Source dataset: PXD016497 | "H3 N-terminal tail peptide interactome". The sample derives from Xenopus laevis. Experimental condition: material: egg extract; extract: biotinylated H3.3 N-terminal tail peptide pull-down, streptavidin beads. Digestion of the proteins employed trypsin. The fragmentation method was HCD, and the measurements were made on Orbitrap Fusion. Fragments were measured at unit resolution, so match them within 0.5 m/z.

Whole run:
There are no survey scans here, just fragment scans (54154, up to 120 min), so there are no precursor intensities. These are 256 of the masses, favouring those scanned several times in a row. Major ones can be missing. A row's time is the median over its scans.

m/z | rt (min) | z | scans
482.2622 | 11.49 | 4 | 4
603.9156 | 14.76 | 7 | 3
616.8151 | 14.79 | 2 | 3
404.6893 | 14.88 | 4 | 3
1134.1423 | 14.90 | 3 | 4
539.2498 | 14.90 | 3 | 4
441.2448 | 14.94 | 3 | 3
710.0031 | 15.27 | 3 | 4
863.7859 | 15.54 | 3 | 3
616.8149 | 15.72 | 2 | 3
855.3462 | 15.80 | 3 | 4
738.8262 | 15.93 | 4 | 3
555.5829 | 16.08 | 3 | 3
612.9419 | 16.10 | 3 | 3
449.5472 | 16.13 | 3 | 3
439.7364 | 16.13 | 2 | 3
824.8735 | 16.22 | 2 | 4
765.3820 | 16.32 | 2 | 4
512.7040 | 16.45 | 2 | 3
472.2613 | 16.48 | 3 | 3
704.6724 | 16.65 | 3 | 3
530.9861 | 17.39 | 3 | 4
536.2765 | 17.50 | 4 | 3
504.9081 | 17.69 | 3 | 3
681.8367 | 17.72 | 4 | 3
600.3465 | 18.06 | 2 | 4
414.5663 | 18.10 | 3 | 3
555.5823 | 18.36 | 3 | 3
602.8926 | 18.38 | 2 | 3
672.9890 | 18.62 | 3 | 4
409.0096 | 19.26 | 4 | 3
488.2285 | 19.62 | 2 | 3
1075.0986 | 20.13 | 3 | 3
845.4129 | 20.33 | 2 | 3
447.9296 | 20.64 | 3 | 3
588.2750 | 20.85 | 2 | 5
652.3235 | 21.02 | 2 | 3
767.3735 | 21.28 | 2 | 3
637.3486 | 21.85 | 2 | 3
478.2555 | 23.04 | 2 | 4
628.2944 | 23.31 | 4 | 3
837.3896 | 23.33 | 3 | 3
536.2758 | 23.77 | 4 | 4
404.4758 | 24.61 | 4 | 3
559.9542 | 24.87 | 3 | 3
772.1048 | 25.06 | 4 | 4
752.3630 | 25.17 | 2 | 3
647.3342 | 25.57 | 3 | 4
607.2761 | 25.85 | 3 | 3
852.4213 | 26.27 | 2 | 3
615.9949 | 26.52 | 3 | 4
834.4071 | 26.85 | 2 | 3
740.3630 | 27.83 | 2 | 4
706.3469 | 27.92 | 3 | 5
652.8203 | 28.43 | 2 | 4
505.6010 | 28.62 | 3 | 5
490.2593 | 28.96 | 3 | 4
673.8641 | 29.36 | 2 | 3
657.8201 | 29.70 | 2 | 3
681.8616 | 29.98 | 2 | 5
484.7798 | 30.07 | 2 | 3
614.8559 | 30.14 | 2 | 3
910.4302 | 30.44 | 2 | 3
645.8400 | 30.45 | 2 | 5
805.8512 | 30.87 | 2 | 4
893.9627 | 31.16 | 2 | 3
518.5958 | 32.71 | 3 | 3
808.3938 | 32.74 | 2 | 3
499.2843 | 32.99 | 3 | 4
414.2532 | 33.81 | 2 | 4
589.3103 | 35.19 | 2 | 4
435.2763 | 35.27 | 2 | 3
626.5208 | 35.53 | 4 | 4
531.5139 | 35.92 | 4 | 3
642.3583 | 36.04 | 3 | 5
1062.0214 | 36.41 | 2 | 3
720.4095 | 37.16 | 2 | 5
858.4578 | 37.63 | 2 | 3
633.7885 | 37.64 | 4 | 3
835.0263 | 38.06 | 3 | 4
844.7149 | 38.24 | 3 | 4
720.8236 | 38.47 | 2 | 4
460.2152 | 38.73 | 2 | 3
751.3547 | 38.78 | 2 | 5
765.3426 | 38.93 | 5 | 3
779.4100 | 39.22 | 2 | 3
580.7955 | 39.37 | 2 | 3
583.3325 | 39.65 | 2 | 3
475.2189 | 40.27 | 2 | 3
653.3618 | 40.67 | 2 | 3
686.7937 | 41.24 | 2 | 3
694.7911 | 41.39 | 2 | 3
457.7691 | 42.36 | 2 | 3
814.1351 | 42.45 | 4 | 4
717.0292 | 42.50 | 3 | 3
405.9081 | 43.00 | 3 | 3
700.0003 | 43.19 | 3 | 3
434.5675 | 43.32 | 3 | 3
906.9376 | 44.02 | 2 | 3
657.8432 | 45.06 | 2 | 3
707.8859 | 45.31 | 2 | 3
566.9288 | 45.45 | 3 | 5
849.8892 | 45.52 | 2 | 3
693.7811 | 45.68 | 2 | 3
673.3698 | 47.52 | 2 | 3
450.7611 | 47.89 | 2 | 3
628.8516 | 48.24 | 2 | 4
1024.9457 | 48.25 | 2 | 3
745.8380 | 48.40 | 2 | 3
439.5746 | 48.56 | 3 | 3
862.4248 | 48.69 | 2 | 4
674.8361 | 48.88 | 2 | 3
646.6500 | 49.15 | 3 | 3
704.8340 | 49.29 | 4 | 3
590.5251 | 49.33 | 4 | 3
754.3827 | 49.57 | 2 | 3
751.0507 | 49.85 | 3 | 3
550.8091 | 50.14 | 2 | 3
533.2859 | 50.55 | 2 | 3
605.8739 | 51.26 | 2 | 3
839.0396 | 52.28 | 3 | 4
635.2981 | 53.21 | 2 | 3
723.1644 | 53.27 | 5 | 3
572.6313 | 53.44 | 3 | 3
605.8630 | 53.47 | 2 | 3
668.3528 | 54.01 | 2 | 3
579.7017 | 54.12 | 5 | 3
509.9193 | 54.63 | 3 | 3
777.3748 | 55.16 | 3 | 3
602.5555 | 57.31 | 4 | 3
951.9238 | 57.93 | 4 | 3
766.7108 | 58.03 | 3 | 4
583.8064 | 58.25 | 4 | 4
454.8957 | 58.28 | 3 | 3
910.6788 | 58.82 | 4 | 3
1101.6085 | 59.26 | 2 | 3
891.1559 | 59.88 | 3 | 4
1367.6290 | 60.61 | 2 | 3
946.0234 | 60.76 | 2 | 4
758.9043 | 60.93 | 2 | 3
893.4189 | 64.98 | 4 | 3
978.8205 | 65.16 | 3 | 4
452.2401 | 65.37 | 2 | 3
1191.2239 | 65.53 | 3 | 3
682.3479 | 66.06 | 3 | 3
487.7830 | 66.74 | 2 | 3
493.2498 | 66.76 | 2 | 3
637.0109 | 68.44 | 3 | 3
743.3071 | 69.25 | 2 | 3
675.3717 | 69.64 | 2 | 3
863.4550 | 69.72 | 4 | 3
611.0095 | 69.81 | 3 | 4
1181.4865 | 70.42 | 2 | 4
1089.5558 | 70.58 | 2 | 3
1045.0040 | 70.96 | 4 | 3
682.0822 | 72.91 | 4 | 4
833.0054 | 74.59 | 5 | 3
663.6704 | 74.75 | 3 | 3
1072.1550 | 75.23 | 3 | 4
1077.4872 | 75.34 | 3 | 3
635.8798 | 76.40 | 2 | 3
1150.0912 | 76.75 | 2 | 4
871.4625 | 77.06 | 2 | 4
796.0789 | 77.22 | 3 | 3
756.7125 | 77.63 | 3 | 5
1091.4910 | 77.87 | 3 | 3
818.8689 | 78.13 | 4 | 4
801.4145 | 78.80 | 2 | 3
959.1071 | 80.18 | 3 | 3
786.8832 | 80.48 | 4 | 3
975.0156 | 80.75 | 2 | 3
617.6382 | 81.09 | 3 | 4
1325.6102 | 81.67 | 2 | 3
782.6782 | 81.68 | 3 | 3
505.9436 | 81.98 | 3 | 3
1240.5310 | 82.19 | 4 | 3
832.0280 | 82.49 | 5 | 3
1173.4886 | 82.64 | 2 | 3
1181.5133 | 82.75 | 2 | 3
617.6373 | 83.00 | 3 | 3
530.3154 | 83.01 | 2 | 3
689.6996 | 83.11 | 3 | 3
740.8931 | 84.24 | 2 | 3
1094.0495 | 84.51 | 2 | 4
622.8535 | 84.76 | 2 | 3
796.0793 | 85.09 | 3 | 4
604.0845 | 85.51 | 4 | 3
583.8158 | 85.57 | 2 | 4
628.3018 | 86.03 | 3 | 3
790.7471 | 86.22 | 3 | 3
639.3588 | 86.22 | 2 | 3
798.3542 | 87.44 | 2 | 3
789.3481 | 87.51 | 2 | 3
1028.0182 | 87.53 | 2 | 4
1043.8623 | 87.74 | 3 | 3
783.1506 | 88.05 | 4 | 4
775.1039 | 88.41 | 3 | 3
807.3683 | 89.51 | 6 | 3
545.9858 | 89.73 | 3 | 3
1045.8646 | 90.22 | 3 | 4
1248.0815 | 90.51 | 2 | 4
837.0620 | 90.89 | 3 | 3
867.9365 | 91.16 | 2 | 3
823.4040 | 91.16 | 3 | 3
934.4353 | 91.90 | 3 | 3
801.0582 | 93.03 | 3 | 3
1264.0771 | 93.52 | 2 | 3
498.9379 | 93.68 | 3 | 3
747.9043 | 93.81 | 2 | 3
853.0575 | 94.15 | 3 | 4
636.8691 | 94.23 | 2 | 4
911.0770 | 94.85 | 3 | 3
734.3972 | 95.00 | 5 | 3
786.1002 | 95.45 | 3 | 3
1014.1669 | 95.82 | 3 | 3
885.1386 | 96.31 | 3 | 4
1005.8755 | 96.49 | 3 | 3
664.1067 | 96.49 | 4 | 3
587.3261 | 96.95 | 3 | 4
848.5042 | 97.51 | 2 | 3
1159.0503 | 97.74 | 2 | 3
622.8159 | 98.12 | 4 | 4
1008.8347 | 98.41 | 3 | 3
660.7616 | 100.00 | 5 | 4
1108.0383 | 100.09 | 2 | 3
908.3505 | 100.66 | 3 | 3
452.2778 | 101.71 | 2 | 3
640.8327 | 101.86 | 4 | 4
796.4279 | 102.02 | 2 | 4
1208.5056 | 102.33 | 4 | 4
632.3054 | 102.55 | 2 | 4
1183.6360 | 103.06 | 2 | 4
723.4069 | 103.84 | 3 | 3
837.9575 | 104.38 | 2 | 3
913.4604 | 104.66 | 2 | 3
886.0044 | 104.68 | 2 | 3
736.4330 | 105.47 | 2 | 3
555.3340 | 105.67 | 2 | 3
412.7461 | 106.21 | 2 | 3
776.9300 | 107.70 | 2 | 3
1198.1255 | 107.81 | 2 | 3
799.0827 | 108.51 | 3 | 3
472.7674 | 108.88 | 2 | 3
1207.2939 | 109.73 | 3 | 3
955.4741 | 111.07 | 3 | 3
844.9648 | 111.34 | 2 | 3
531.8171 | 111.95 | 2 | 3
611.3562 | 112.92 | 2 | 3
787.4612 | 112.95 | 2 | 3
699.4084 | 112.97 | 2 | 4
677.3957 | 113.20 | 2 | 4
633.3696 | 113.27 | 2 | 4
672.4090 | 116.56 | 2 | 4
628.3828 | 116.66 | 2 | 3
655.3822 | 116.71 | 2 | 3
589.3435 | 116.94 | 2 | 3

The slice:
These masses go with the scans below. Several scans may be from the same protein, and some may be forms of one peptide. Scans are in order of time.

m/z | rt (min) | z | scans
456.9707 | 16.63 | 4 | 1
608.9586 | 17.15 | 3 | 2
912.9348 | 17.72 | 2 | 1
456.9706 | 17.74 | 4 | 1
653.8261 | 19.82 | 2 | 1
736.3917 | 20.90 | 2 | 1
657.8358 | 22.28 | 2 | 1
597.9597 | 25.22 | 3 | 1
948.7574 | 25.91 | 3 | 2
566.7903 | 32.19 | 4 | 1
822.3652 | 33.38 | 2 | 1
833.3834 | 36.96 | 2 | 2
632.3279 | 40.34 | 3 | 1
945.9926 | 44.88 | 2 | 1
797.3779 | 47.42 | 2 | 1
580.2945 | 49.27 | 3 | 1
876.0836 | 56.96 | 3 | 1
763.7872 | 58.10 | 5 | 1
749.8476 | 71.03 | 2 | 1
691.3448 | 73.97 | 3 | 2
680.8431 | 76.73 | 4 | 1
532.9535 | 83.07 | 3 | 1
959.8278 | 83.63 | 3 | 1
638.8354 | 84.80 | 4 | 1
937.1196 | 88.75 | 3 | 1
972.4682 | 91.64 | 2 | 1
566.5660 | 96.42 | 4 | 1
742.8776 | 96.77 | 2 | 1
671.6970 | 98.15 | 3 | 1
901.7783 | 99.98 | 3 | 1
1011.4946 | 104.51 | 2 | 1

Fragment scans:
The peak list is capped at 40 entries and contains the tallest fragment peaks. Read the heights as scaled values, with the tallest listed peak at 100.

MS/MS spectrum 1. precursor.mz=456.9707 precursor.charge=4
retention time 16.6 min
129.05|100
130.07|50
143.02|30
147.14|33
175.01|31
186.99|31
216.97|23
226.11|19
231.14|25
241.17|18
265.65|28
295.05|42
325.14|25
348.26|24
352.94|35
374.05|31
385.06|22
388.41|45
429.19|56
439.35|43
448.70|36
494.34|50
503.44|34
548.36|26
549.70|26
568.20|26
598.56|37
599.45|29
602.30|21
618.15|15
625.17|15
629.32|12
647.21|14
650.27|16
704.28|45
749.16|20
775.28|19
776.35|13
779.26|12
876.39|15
Marked peaks:
147.14  y1+
704.28  y6+
352.94  y6++
775.28  y7+
388.41  y7++
876.39  y8+
503.44  y9++
568.20  y10++
625.17  y11++
429.19  b4+
647.21  b12++
129.05  y1-H2O+
231.14  y2-NH3+
143.02  a2+
548.36  a5+
Potential peptides:
  LGEEFDEETADGRKTK (confidence 0.99)
Source protein: MGC82636 protein (MGC82636, Q6GPT0)

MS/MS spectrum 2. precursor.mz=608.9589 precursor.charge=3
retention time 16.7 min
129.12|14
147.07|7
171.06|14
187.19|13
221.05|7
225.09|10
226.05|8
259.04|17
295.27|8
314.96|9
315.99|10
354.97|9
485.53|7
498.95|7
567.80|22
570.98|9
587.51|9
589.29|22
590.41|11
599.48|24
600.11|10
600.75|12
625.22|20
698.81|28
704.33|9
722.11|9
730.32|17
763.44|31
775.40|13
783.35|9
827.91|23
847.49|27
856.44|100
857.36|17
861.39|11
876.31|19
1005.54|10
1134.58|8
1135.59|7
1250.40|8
The same neutral mass as scan 1, at another charge and at about the same time. Recurring here: that scan's y1+, y6+, y7+, y8+, y10++ and y11++.
Marked peaks:
147.07  y1+
589.29  y5+
295.27  y5++
704.33  y6+
775.40  y7+
876.31  y8+
1005.54  y9+
1134.58  y10+
567.80  y10++
625.22  y11++
698.81  y12++
763.44  y13++
827.91  y14++
856.44  y15++
171.06  b2+
129.12  y1-H2O+
847.49  y15-H2O++
590.41  y5+ 13C
1135.59  y10+ 13C
Potential peptides:
  LGEEFDEETADGRKTK (confidence 0.99)
Source protein: MGC82636 protein (MGC82636, Q6GPT0)

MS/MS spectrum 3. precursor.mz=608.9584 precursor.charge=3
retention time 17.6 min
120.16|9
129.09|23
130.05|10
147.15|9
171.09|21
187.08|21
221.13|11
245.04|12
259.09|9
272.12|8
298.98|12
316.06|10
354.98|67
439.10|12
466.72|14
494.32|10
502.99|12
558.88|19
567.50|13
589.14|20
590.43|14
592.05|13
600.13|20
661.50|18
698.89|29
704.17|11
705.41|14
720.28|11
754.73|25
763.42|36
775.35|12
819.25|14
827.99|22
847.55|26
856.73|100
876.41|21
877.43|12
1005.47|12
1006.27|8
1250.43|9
Same neutral mass as scan 1, in a different charge state. Recurring here: that scan's y1+, y6+, y7+ and y8+.
Marked peaks:
147.15  y1+
589.14  y5+
704.17  y6+
775.35  y7+
876.41  y8+
439.10  y8++
1005.47  y9+
698.89  y12++
763.42  y13++
827.99  y14++
856.73  y15++
171.09  b2+
129.09  y1-H2O+
494.32  y9-H2O++
558.88  y10-H2O++
847.55  y15-H2O++
272.12  a3+
120.16  imm(F)
877.43  y8+ 13C
Potential peptides:
  LGEEFDEETADGRKTK (confidence 0.99)
Source protein: MGC82636 protein (MGC82636, Q6GPT0)

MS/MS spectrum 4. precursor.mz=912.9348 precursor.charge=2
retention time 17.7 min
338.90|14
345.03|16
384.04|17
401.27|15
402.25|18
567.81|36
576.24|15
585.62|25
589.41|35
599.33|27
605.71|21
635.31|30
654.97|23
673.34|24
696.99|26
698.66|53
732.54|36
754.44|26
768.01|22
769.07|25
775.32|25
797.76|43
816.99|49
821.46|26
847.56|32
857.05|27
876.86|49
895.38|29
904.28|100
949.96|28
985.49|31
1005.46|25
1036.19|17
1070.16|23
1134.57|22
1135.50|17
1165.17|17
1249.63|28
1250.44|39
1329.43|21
The same neutral mass as scan 2, at another charge. Recurring here: that scan's y5+, y7+, y9+, y10+, y10++ and y12++.
Marked peaks:
589.41  y5+
775.32  y7+
1005.46  y9+
1134.57  y10+
567.81  y10++
1249.63  y11+
698.66  y12++
576.24  b5+
847.56  y15-H2O++
673.34  b6-H2O+
401.27  a4+
904.28  precursor-H2O++
1135.50  y10+ 13C
Potential peptides:
  LGEEFDEETADGRKTK (confidence 0.90)
Source protein: MGC82636 protein (MGC82636, Q6GPT0)

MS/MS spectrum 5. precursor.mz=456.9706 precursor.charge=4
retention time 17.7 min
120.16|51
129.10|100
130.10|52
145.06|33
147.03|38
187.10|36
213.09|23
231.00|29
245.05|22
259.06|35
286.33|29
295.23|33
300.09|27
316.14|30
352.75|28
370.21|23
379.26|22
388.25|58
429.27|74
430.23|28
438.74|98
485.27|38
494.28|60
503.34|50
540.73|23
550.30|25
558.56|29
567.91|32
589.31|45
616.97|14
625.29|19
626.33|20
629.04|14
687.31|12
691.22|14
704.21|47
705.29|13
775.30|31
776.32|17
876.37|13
The same neutral mass as scan 3, in a different charge state and at about the same time. Recurring here: scan 3's y1+, y5+, y6+, y7+, y8+ and y8++.
Marked peaks:
147.03  y1+
589.31  y5+
295.23  y5++
704.21  y6+
352.75  y6++
775.30  y7+
388.25  y7++
876.37  y8+
438.74  y8++
503.34  y9++
567.91  y10++
625.29  y11++
300.09  b3+
429.27  b4+
691.22  b6+
129.10  y1-H2O+
231.00  y2-NH3+
687.31  y6-NH3+
120.16  imm(F)
430.23  b4+ 13C
705.29  y6+ 13C
776.32  y7+ 13C
Potential peptides:
  LGEEFDEETADGRKTK (confidence 0.99)
Source protein: MGC82636 protein (MGC82636, Q6GPT0)

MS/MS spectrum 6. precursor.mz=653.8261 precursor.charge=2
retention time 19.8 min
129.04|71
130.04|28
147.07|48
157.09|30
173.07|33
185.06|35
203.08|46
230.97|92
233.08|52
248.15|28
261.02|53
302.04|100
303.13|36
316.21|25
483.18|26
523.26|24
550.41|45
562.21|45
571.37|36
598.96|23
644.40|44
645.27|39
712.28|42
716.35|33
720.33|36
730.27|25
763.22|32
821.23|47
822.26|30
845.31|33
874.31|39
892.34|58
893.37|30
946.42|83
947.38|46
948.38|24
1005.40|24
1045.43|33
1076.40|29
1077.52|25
Marked peaks:
147.07  y1+
562.21  y6+
720.33  y8+
821.23  y9+
892.34  y10+
1005.40  y11+
1076.40  y12+
230.97  b2+
302.04  b3+
129.04  y1-H2O+
203.08  a2+
644.40  precursor-H2O++
822.26  y9+ 13C
893.37  y10+ 13C
Potential peptides:
  TEALATSATADAGK (confidence 0.99)
Source protein: Spats2-prov protein (spats2.L, Q6DD76)

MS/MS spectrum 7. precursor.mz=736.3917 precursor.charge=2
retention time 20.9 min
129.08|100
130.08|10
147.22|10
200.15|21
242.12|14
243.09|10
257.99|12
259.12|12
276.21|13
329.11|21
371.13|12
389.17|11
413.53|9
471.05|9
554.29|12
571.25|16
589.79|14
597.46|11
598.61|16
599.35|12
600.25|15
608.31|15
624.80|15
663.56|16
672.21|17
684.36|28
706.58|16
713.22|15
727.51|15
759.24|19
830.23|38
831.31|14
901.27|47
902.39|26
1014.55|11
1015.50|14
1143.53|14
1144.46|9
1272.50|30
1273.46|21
Marked peaks:
147.22  y1+
759.24  y8+
830.23  y9+
901.27  y10+
1014.55  y11+
1143.53  y12+
1272.50  y13+
200.15  b2+
329.11  b3+
571.25  b5+
713.22  b7+
129.08  y1-H2O+
471.05  y5-H2O+
600.25  y6-NH3+
554.29  b5-NH3+
727.51  precursor-H2O++
831.31  y9+ 13C
902.39  y10+ 13C
1144.46  y12+ 13C
1273.46  y13+ 13C
Potential peptides:
  AKEELAAAAQEAAAK (confidence 0.99)
Source protein: DDHD domain-containing protein (XELAEV_18034295mg, A0A974CER3)

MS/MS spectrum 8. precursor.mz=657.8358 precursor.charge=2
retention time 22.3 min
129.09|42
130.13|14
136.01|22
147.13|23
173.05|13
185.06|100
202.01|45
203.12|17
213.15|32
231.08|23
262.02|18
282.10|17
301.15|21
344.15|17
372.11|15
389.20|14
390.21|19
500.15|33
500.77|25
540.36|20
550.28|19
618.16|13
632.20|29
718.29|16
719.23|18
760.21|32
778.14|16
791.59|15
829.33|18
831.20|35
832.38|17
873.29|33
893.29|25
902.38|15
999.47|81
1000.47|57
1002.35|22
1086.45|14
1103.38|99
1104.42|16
Marked peaks:
147.13  y1+
389.20  y3+
718.29  y6+
831.20  y7+
902.38  y8+
999.47  y9+
500.15  y9++
202.01  b2+
129.09  y1-H2O+
372.11  y3-NH3+
185.06  b2-NH3+
832.38  y7+ 13C
1000.47  y9+ 13C
Potential peptides:
  NSNPALNQSLEK (confidence 0.99)
Source protein: Chloride intracellular channel protein (clic1.S, A0A1L8F3N4)

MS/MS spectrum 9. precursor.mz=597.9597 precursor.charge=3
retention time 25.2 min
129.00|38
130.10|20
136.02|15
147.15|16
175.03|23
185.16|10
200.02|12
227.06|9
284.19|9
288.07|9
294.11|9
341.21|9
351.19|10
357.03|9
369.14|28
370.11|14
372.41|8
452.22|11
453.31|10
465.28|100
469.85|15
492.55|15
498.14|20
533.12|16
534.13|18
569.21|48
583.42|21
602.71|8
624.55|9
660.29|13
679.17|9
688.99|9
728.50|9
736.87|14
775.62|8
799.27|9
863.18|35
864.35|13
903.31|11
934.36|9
Marked peaks: none made
Potential peptides: no confident match

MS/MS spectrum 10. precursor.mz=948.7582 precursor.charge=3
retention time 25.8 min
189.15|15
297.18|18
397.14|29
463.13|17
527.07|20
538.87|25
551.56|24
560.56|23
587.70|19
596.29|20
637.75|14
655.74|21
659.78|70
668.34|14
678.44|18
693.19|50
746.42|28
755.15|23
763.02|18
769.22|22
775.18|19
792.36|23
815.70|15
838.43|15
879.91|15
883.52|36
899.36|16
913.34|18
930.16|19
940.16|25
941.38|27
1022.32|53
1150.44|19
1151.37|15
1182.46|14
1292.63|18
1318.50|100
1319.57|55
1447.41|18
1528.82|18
Marked peaks:
463.13  y4+
693.19  y6+
792.36  y7+
1022.32  y9+
1150.44  y10+
1318.50  y12+
659.78  y12++
1447.41  y13+
397.14  b4+
769.22  b8+
940.16  b10+
655.74  b14++
1292.63  b26++
775.18  y7-NH3+
1182.46  b24-H2O++
1151.37  y10+ 13C
1319.57  y12+ 13C
Potential peptides:
  TSAHPSGMNGPTATSEPAQTEVTESDNK (confidence 0.99)
Source protein: Spats2-prov protein (spats2.L, Q6DD76)

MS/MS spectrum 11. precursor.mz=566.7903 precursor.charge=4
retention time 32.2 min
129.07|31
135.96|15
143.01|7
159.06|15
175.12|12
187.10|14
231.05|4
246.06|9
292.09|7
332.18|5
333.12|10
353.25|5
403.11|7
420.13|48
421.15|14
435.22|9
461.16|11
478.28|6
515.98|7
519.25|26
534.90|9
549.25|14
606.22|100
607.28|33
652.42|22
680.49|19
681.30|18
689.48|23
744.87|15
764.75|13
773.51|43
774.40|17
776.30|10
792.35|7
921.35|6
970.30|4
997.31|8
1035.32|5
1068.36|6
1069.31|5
Marked peaks:
175.12  y1+
246.06  y2+
333.12  y3+
420.13  y4+
519.25  y5+
606.22  y6+
776.30  y8+
187.10  b2+
478.28  b4+
549.25  b5+
652.42  b13++
435.22  b13+++
744.87  b15++
773.51  b16++
515.98  b16+++
403.11  y4-NH3+
332.18  b3-H2O+
461.16  b4-NH3+
159.06  a2+
135.96  imm(Y)
421.15  y4+ 13C
607.28  y6+ 13C
Potential peptides:
  VSYKAPSVHGGYGGQGISVSSAR (confidence 0.99)
Source protein: Keratin, type I cytoskeletal 19 (krt19.L, A0A8J0TRW3) (or a close relative)

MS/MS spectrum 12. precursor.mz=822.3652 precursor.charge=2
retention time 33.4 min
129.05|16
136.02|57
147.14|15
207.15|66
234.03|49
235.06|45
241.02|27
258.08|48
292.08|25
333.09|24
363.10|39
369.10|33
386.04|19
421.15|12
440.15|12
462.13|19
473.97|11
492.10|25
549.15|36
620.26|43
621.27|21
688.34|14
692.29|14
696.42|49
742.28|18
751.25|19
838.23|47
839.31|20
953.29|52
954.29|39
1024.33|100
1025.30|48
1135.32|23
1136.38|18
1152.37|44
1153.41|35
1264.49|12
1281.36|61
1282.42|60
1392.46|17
Marked peaks:
147.14  y1+
234.03  y2+
333.09  y3+
462.13  y4+
549.15  y5+
620.26  y6+
751.25  y7+
838.23  y8+
953.29  y9+
1024.33  y10+
1152.37  y11+
1281.36  y12+
363.10  b3+
492.10  b4+
129.05  y1-H2O+
1135.32  y11-NH3+
1264.49  y12-NH3+
473.97  b4-H2O+
207.15  a2+
1392.46  b13-H2O+ or y13-NH3+
136.02  imm(Y)
621.27  y6+ 13C
839.31  y8+ 13C
954.29  y9+ 13C
1025.30  y10+ 13C
1136.38  y11-NH3+ 13C
1153.41  y11+ 13C
1282.42  y12+ 13C
Potential peptides:
  AYQEQADSMASEVSK (confidence 0.99)
Source protein: Structural maintenance of chromosomes protein 2 (smc2, P50533)

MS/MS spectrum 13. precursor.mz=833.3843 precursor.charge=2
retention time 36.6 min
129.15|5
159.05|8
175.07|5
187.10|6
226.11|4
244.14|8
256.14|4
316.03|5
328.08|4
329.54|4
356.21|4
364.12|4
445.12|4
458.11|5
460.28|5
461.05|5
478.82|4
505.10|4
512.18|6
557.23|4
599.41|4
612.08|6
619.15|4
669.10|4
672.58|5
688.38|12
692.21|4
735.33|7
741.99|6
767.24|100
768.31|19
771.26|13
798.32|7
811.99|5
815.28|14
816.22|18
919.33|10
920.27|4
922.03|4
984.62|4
Marked peaks:
175.07  y1+
798.32  y6+
226.11  b2+
771.26  b7+
Potential peptides:
  QPDDCLVPMYESLR (confidence 0.50)
  none of these (confidence 0.50)
Source protein: Hydrocephalus-inducing protein homolog (hydin.S, A0A1L8GF23), if the peptide is right

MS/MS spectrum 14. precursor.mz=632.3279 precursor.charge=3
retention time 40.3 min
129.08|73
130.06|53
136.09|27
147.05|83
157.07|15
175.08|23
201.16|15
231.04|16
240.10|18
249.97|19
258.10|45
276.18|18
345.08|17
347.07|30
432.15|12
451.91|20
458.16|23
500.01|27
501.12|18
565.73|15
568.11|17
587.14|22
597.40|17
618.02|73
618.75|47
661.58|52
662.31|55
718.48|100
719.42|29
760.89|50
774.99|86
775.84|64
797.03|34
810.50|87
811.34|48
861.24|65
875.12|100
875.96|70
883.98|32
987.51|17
Marked peaks:
147.05  y1+
276.18  y2+
347.07  y3+
231.04  y4++
500.01  b4+
451.91  b7++
597.40  b9++
662.31  b10++
718.48  b11++
774.99  b12++
810.50  b13++
875.12  b14++
129.08  a1+ or y1-H2O+
136.09  imm(Y)
Potential peptides:
  RLTEMRDQYELLAEK (confidence 0.99)
Source protein: Keratin, type I cytoskeletal 19 (krt19.L, A0A8J0TRW3) (or a close relative)

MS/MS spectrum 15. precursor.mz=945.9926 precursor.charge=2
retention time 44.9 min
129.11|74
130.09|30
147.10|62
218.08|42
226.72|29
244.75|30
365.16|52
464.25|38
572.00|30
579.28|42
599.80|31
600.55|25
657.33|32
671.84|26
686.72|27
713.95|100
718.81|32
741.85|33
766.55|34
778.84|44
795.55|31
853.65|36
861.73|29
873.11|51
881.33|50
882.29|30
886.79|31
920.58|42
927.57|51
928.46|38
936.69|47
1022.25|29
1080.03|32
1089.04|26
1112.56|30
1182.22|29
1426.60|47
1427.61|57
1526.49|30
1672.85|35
Marked peaks:
147.10  y1+
218.08  y2+
365.16  y3+
464.25  y4+
579.28  y5+
853.65  y16++
599.80  b12++
1426.60  b14+
713.95  b14++
1672.85  b16+
129.11  y1-H2O+
936.69  precursor-H2O++
Potential peptides:
  LASRNPESNTAGLDVFAK as its M+1 isotope (confidence 0.90)
Source protein: Chloride intracellular channel protein (clic1.S, A0A1L8F3N4)

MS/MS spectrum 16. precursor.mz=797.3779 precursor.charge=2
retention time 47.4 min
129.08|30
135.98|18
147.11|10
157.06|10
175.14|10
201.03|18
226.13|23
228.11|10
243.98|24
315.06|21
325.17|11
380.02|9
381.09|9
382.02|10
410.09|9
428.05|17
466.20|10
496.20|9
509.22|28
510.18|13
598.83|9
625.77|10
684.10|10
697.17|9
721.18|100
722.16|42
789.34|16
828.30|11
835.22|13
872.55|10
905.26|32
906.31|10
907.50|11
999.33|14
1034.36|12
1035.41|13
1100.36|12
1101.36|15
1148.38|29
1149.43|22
Marked peaks:
509.22  y4+
721.18  y6+
905.26  y8+
1034.36  y9+
1148.38  y10+
157.06  y1-H2O+
228.11  b3-H2O+
315.06  b4-H2O+
428.05  b5-H2O+
135.98  imm(Y)
722.16  y6+ 13C
906.31  y8+ 13C
1149.43  y10+ 13C
Potential peptides:
  SGTSLNEAIPDGYNR (confidence 0.90)
Source protein: Protein ELYS (XELAEV_18029035mg, A0A974CRE8)

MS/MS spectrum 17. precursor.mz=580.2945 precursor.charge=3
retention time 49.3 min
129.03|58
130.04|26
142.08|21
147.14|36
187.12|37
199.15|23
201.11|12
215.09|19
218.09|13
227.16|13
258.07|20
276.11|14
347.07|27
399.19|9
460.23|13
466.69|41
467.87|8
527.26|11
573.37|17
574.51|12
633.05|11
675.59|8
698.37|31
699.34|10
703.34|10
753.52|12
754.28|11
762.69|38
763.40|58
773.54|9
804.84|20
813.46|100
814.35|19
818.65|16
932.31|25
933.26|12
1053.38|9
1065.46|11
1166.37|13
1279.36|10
Against scan 14, this peptide measures about 156.10 Da lighter. Shared peaks include that scan's y1+, y2+ and y3+.
Marked peaks:
147.14  y1+
276.11  y2+
347.07  y3+
460.23  y4+
573.37  y5+
633.05  y10++
698.37  y11++
762.69  y12++
813.46  y13++
215.09  b2+
1166.37  b9+
1279.36  b10+
129.03  y1-H2O+
258.07  y2-H2O+
187.12  a2+
804.84  y13-NH3++ or y13-H2O++
Potential peptides:
  LTEMRDQYELLAEK (confidence 0.99)
Source protein: Keratin, type I cytoskeletal 19 (krt19.L, A0A8J0TRW3) (or a close relative)

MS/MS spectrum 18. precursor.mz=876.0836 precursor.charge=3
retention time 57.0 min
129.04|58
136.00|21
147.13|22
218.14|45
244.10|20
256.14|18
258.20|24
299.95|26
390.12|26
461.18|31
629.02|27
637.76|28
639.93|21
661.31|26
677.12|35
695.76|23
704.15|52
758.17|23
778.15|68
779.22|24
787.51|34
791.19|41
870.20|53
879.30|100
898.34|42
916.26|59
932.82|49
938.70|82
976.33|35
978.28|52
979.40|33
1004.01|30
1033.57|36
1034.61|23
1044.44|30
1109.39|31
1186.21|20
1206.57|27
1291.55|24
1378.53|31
Marked peaks:
147.13  y1+
218.14  y2+
390.12  y4+
461.18  y5+
677.12  y7+
778.15  y8+
879.30  y9+
978.28  y10+
1109.39  y11+
916.26  b8+
1044.44  b9+
637.76  b11++
695.76  b12++
129.04  y1-H2O+
299.95  b3-H2O+
898.34  b8-H2O+
870.20  precursor-H2O+++
779.22  y8+ 13C
979.40  y10+ 13C
Potential peptides:
  ESTITREVKDDDQMVTTCIAGDAK (confidence 0.99)
Source protein: MGC82636 protein (MGC82636, Q6GPT0)

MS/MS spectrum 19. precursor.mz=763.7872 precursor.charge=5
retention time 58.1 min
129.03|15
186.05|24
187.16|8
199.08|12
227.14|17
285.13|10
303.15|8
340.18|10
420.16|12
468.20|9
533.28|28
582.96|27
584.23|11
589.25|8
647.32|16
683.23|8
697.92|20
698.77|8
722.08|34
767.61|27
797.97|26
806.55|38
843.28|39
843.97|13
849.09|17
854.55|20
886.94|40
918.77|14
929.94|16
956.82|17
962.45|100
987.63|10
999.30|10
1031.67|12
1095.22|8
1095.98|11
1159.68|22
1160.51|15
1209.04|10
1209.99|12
Marked peaks:
533.28  y9++
582.96  y10++
647.32  y11++
697.92  y12++
797.97  y14++
854.55  y15++
987.63  y17++
1095.98  y19++
1159.68  y20++
1209.04  y21++
806.55  y21+++
886.94  y23+++
929.94  y24+++
962.45  y25+++
186.05  b2+
285.13  b3+
843.28  y22-H2O+++
683.23  b7-H2O+
584.23  y5+ or b6-H2O+
Potential peptides:
  ANVSETVTEPELQVQESHEIAETEVPEVRPSKPR (confidence 0.99)
Source protein: Protein ELYS (XELAEV_18029035mg, A0A974CRE8)

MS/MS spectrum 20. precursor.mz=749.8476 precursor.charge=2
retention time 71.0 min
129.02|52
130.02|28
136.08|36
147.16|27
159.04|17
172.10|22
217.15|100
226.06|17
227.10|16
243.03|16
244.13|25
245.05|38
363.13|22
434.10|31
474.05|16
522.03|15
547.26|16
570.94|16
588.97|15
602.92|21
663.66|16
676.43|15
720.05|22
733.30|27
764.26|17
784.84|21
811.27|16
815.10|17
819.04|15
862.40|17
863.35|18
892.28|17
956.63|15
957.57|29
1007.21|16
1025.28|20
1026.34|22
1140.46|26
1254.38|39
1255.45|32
Marked peaks:
147.16  y1+
363.13  y3+
434.10  y4+
547.26  y5+
733.30  y6+
862.40  y7+
1025.28  y8+
1140.46  y9+
570.94  y9++
1254.38  y10+
245.05  b2+
474.05  b4+
129.02  y1-H2O+
217.15  a2+
136.08  imm(Y)
159.04  imm(W)
1255.45  y10+ 13C
Potential peptides:
  MLNDYEWIASEK (confidence 0.99)
Source protein: Structural maintenance of chromosomes protein 2 (smc2, P50533)

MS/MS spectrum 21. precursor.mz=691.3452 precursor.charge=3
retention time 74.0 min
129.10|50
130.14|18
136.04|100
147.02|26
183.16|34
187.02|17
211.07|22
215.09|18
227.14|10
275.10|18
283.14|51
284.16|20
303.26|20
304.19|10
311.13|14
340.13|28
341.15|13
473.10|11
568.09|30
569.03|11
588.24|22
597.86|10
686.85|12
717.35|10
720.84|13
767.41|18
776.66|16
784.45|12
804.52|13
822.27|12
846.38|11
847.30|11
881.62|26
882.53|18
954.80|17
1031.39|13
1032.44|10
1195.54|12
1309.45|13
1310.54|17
Marked peaks:
147.02  y1+
275.10  y2+
473.10  y4+
588.24  y5+
717.35  y6+
846.38  y7+
1031.39  y9+
597.86  y10++
1309.45  y11+
776.66  y13++
881.62  y15++
311.13  b2+
129.10  y1-H2O+
767.41  y13-H2O++
283.14  a2+
136.04  imm(Y)
1032.44  y9+ 13C
Potential peptides:
  FYPLEIDYGQEEDVVKK (confidence 0.99)
Source protein: Poly [ADP-ribose] polymerase 1 (parp1, P31669)

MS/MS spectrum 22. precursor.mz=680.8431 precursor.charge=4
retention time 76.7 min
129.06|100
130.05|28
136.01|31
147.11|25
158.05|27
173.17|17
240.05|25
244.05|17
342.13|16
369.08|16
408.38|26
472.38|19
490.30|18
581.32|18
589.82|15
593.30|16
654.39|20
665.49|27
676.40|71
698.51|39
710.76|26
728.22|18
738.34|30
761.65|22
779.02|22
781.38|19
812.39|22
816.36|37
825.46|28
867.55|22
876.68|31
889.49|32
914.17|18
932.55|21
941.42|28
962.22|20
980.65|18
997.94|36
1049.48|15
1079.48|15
Marked peaks:
147.11  y1+
490.30  y4+
1049.48  y9+
589.82  y10++
654.39  y11++
710.76  y12++
761.65  y13++
889.49  y15++
129.06  y1-H2O+
980.65  y17-H2O++
240.05  b2-NH3+
369.08  b3-NH3+
812.39  b7-H2O+
472.38  y4-H2O+ or b8++
698.51  y18+++ or b12-H2O++
825.46  y14++ or b21+++
676.40  precursor-H2O++++
Potential peptides:
  QQEELDSLKQTIEESEETLKNTK (confidence 0.99)
Source protein: Structural maintenance of chromosomes protein 2 (smc2, P50533)

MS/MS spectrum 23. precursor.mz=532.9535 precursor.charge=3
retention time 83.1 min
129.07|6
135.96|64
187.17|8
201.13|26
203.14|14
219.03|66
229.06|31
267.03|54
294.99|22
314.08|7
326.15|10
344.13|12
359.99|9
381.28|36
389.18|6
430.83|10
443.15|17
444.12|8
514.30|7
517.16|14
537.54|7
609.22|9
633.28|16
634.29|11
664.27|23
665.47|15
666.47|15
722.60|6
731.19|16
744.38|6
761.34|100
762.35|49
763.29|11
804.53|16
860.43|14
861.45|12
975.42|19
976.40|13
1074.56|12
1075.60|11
Marked peaks:
517.16  y4+
664.27  y5+
761.34  y6+
381.28  y6++
860.43  y7+
430.83  y7++
975.42  y8+
326.15  y8+++
1074.56  y9+
537.54  y9++
294.99  b2+
129.07  y1-H2O+
744.38  y6-NH3+
359.99  b6-H2O++
267.03  a2+
135.96  imm(Y)
762.35  y6+ 13C
976.40  y8+ 13C
Potential peptides:
  YMVEVDVPFLTRK (confidence 0.99)
Source protein: MGC82636 protein (MGC82636, Q6GPT0)

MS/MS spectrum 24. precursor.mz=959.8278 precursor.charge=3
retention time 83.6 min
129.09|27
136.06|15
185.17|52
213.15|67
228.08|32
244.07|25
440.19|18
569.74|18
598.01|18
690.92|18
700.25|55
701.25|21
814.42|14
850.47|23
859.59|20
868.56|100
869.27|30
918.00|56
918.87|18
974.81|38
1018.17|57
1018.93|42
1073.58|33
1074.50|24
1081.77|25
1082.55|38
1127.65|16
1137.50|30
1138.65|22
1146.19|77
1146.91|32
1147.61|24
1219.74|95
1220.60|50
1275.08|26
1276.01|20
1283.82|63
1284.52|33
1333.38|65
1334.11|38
Marked peaks:
700.25  y6+
1137.50  y10+
569.74  y10++
598.01  y11++
690.92  y12++
868.56  y15++
918.00  y16++
974.81  y17++
1018.17  y18++
1081.77  y19++
1146.19  y20++
1219.74  y21++
1283.82  y22++
1333.38  y23++
213.15  b2+
440.19  b4+
859.59  y15-H2O++
185.17  a2+
1275.08  y22-NH3++ or y22-H2O++
701.25  y6+ 13C
1138.65  y10+ 13C
Potential peptides:
  VIVQFQQSLVPEEWGPPQDGQSRPR (confidence 0.99)
Source protein: DDHD domain-containing protein (XELAEV_18034295mg, A0A974CER3)

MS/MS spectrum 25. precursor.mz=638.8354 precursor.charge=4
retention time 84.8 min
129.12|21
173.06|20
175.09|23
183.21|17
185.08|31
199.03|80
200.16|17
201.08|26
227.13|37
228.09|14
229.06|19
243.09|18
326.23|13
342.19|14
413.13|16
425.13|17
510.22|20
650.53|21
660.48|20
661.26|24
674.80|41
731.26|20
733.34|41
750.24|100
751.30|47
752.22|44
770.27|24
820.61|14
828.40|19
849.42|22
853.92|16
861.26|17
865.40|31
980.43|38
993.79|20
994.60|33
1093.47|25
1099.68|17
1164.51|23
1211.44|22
Marked peaks: none made
Potential peptides: unknown

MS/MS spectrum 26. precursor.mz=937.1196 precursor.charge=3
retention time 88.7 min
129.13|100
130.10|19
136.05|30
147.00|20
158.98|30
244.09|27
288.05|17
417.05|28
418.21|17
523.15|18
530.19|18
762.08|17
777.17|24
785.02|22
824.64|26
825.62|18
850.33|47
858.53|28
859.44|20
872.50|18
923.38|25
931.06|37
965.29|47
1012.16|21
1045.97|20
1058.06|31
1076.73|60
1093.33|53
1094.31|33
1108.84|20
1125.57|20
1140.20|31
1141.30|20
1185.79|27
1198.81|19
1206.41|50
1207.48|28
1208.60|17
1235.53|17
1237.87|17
Marked peaks:
850.33  y7+
965.29  y8+
1093.33  y9+
1206.41  y10+
824.64  y14++
1140.20  y19++
158.98  b2+
288.05  b3+
417.05  b4+
530.19  b5+
858.53  b15++
931.06  precursor-H2O+++
1094.31  y9+ 13C
1207.48  y10+ 13C
Potential peptides:
  SAEELKEMQDSILKLQDTMAENER as its M+1 isotope (confidence 0.90)
Source protein: Structural maintenance of chromosomes protein 2 (smc2, P50533)

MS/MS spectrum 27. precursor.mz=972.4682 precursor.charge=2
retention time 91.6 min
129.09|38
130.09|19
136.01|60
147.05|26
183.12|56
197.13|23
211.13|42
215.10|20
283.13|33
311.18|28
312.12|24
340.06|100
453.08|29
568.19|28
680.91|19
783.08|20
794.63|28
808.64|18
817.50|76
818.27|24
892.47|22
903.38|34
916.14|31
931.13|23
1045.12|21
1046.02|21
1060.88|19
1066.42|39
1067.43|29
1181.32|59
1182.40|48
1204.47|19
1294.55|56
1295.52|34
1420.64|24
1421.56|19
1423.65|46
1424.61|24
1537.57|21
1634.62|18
Compared with scan 21, the neutral mass is about 128.09 Da lighter. Recurring here: scan 21's b2+ and y1+. Shifted by that mass, divided by the ion's charge: that scan's y9+ to 903.38 (y8+ here), y11+ to 1181.32 (y10+ here), y15++ to 817.50 (y14++ here).
Marked peaks:
147.05  y1+
903.38  y8+
1066.42  y9+
1181.32  y10+
1294.55  y11+
1423.65  y12+
817.50  y14++
311.18  b2+
129.09  y1-H2O+
283.13  a2+
136.01  imm(Y)
1067.43  y9+ 13C
1182.40  y10+ 13C
1295.52  y11+ 13C
1424.61  y12+ 13C
Potential peptides:
  FYPLEIDYGQEEDVVK (confidence 0.90)
Source protein: Poly [ADP-ribose] polymerase 1 (parp1, P31669)

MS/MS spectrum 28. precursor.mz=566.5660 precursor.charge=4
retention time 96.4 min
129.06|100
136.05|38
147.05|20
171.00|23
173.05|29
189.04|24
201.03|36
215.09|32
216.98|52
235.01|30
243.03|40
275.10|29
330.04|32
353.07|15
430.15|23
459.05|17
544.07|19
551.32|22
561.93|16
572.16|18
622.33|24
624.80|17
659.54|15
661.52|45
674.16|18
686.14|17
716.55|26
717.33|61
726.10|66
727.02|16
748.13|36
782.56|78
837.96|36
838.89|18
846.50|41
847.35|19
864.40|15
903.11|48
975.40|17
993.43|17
Marked peaks:
147.05  y1+
275.10  y2+
551.32  y4+
622.33  y5+
864.40  y7+
993.43  y8+
661.52  y11++
726.10  y12++
782.56  y13++
846.50  y14++
903.11  y15++
216.98  b2+
330.04  b3+
459.05  b4+
572.16  b5+
129.06  y1-H2O+
975.40  y8-H2O+
189.04  a2+
136.05  imm(Y)
Potential peptides:
  TDLELQIESLKEELAYLKK (confidence 0.99)
Source protein: Keratin, type I cytoskeletal 19 (krt19.L, A0A8J0TRW3) (or a close relative)

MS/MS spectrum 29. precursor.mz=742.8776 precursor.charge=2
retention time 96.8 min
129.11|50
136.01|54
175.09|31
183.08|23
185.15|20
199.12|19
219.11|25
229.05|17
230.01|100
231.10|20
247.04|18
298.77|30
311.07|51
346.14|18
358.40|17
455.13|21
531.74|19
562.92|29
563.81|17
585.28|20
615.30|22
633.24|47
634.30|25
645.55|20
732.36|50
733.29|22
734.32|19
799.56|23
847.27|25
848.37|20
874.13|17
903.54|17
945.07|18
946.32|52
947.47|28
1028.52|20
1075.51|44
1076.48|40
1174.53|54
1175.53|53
Marked peaks:
175.09  y1+
633.24  y5+
732.36  y6+
847.27  y7+
946.32  y8+
1075.51  y9+
1174.53  y10+
311.07  b2+
615.30  y5-H2O+
634.30  y5+ 13C
733.29  y6+ 13C
947.47  y8+ 13C
Potential peptides:
  YM(ox)VEVDVPFLTR (confidence 0.99)
Source protein: MGC82636 protein (MGC82636, Q6GPT0)

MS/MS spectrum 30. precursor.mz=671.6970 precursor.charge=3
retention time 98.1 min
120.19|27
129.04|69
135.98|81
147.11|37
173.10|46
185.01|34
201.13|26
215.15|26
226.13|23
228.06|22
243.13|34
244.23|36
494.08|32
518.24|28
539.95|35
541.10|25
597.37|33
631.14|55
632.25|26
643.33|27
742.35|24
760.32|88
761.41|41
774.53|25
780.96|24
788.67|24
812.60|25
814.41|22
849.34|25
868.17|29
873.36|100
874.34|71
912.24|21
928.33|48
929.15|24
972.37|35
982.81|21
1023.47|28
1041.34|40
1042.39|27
Marked peaks:
147.11  y1+
518.24  y4+
631.14  y5+
760.32  y6+
873.36  y7+
972.37  y8+
814.41  y14++
643.33  b5+
928.33  b8+
1041.34  b9+
812.60  b14++
129.04  y1-H2O+
1023.47  b9-H2O+
742.35  b6+ or y6-H2O+
632.25  y5+ 13C
761.41  y6+ 13C
874.34  y7+ 13C
929.15  b8+ 13C
1042.39  b9+ 13C
Potential peptides:
  EKQQEVDALVLELEELK (confidence 0.99)
Source protein: Structural maintenance of chromosomes protein 2 (smc2, P50533)

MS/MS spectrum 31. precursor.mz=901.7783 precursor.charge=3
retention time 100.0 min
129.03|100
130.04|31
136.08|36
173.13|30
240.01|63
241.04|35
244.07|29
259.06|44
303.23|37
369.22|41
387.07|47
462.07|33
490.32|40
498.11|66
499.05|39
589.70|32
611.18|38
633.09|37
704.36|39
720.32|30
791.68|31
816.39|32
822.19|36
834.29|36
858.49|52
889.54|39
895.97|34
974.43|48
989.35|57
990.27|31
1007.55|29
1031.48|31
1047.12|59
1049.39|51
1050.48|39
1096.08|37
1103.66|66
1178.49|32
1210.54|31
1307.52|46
Against scan 22, this peptide measures about 17.03 Da lighter. Shared peaks include that scan's y4+, y9+, y10++ and y15++.
Marked peaks:
490.32  y4+
704.36  y6+
1049.39  y9+
1178.49  y10+
589.70  y10++
1307.52  y11+
889.54  y15++
989.35  y17++
1047.12  y18++
1103.66  y19++
822.19  y21+++
240.01  b2+
498.11  b4+
611.18  b5+
129.03  y1-H2O+
895.97  precursor-H2O+++
1050.48  y9+ 13C
Potential peptides:
  (pyro)-QQEELDSLKQTIEESEETLKNTK (confidence 0.99)
Source protein: Structural maintenance of chromosomes protein 2 (smc2, P50533)

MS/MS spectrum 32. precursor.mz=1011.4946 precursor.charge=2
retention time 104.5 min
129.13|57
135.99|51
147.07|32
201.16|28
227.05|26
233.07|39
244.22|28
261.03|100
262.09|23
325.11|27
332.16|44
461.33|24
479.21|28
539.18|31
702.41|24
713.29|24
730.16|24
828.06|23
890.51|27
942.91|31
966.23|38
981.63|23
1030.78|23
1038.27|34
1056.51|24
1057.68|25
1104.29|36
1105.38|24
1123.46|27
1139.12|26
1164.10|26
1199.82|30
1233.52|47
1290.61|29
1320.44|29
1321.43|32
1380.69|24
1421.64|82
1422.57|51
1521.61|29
Marked peaks:
147.07  y1+
332.16  y4+
479.21  y5+
1233.52  y11+
1320.44  y12+
1421.64  y13+
702.41  b7+
461.33  y5-H2O+
129.13  b2+ or y1-H2O+
135.99  imm(Y)
1422.57  y13+ 13C
Potential peptides:
  GAIPYVTSEYDFTVFGAGK (confidence 0.98)
Source protein: Polynucleotide 5'-hydroxyl-kinase NOL9 (nol9.L, A0A974CGE4)

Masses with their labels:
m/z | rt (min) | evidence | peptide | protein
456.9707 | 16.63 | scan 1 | LGEEFDEETADGRKTK | MGC82636 protein (Q6GPT0)
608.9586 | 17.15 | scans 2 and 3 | LGEEFDEETADGRKTK | MGC82636 protein (Q6GPT0)
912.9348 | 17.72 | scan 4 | LGEEFDEETADGRKTK | MGC82636 protein (Q6GPT0)
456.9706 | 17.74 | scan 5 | LGEEFDEETADGRKTK | MGC82636 protein (Q6GPT0)
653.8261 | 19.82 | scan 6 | TEALATSATADAGK | spats2.L
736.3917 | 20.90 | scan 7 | AKEELAAAAQEAAAK | DDHD domain-containing protein (A0A974CER3)
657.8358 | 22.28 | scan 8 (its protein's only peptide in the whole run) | NSNPALNQSLEK | clic1.S (rests on one peptide)
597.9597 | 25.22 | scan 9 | unknown | -
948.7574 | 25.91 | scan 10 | TSAHPSGMNGPTATSEPAQTEVTESDNK | spats2.L
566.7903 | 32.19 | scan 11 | VSYKAPSVHGGYGGQGISVSSAR | krt19.L (or a close relative)
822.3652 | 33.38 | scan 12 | AYQEQADSMASEVSK | smc2
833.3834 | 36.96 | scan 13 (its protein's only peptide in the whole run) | QPDDCLVPMYESLR (uncertain) | hydin.S, if the peptide is right (rests on one peptide)
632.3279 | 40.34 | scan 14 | RLTEMRDQYELLAEK | krt19.L (or a close relative)
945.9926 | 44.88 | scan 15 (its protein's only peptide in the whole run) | LASRNPESNTAGLDVFAK as its M+1 isotope | clic1.S (rests on one peptide)
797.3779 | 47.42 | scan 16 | SGTSLNEAIPDGYNR | Protein ELYS (A0A974CRE8)
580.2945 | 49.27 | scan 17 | LTEMRDQYELLAEK | krt19.L (or a close relative)
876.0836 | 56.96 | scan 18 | ESTITREVKDDDQMVTTCIAGDAK | MGC82636 protein (Q6GPT0)
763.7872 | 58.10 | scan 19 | ANVSETVTEPELQVQESHEIAETEVPEVRPSKPR | Protein ELYS (A0A974CRE8)
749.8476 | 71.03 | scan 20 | MLNDYEWIASEK | smc2
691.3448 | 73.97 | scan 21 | FYPLEIDYGQEEDVVKK | parp1
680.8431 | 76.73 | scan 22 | QQEELDSLKQTIEESEETLKNTK | smc2
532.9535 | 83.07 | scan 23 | YMVEVDVPFLTRK | MGC82636 protein (Q6GPT0)
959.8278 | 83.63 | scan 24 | VIVQFQQSLVPEEWGPPQDGQSRPR | DDHD domain-containing protein (A0A974CER3)
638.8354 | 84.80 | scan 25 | unknown | -
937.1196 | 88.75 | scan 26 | SAEELKEMQDSILKLQDTMAENER as its M+1 isotope | smc2
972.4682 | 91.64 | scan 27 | FYPLEIDYGQEEDVVK | parp1
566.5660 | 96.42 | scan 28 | TDLELQIESLKEELAYLKK | krt19.L (or a close relative)
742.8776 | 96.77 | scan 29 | YM(ox)VEVDVPFLTR | MGC82636 protein (Q6GPT0)
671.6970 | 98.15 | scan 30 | EKQQEVDALVLELEELK | smc2
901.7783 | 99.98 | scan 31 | (pyro)-QQEELDSLKQTIEESEETLKNTK | smc2
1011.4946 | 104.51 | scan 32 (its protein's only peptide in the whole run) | GAIPYVTSEYDFTVFGAGK | nol9.L (rests on one peptide)

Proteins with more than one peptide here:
- Scans 1, 2, 3, 4, 5, 18, 23 and 29: 4 peptides of MGC82636 protein (MGC82636, Q6GPT0). These scans cover residues 21-33, 68-83 and 103-126 of its 135 residues.
- Scans 6 and 10: 2 peptides of Spats2-prov protein (spats2.L, Q6DD76). These scans cover residues 98-111 and 505-532 of its 547 residues.
- Scans 7 and 24: 2 peptides of DDHD domain-containing protein (XELAEV_18034295mg, A0A974CER3). These scans cover residues 397-421 and 726-740 of its 983 residues.
- Scans 8 and 15: 2 peptides of Chloride intracellular channel protein (clic1.S, A0A1L8F3N4). These scans cover residues 95-112 and 119-130 of its 240 residues.
- Scans 11, 14, 17 and 28: 4 peptides of Keratin, type I cytoskeletal 19 (krt19.L, A0A8J0TRW3). These scans cover residues 27-49, 222-240 and 272-286 of its 426 residues.
- Scans 12, 20, 22, 26, 30 and 31: 5 peptides of Structural maintenance of chromosomes protein 2 (smc2, P50533). These scans cover residues 249-272, 742-764, 815-831, 850-864 and 935-946 of its 1203 residues.
- Scans 16 and 19: 2 peptides of Protein ELYS (XELAEV_18029035mg, A0A974CRE8). These scans cover residues 503-517 and 2092-2125 of its 2201 residues.
- Scans 21 and 27: 2 peptides of Poly [ADP-ribose] polymerase 1 (parp1, P31669). These scans cover residues 621-637 of its 998 residues.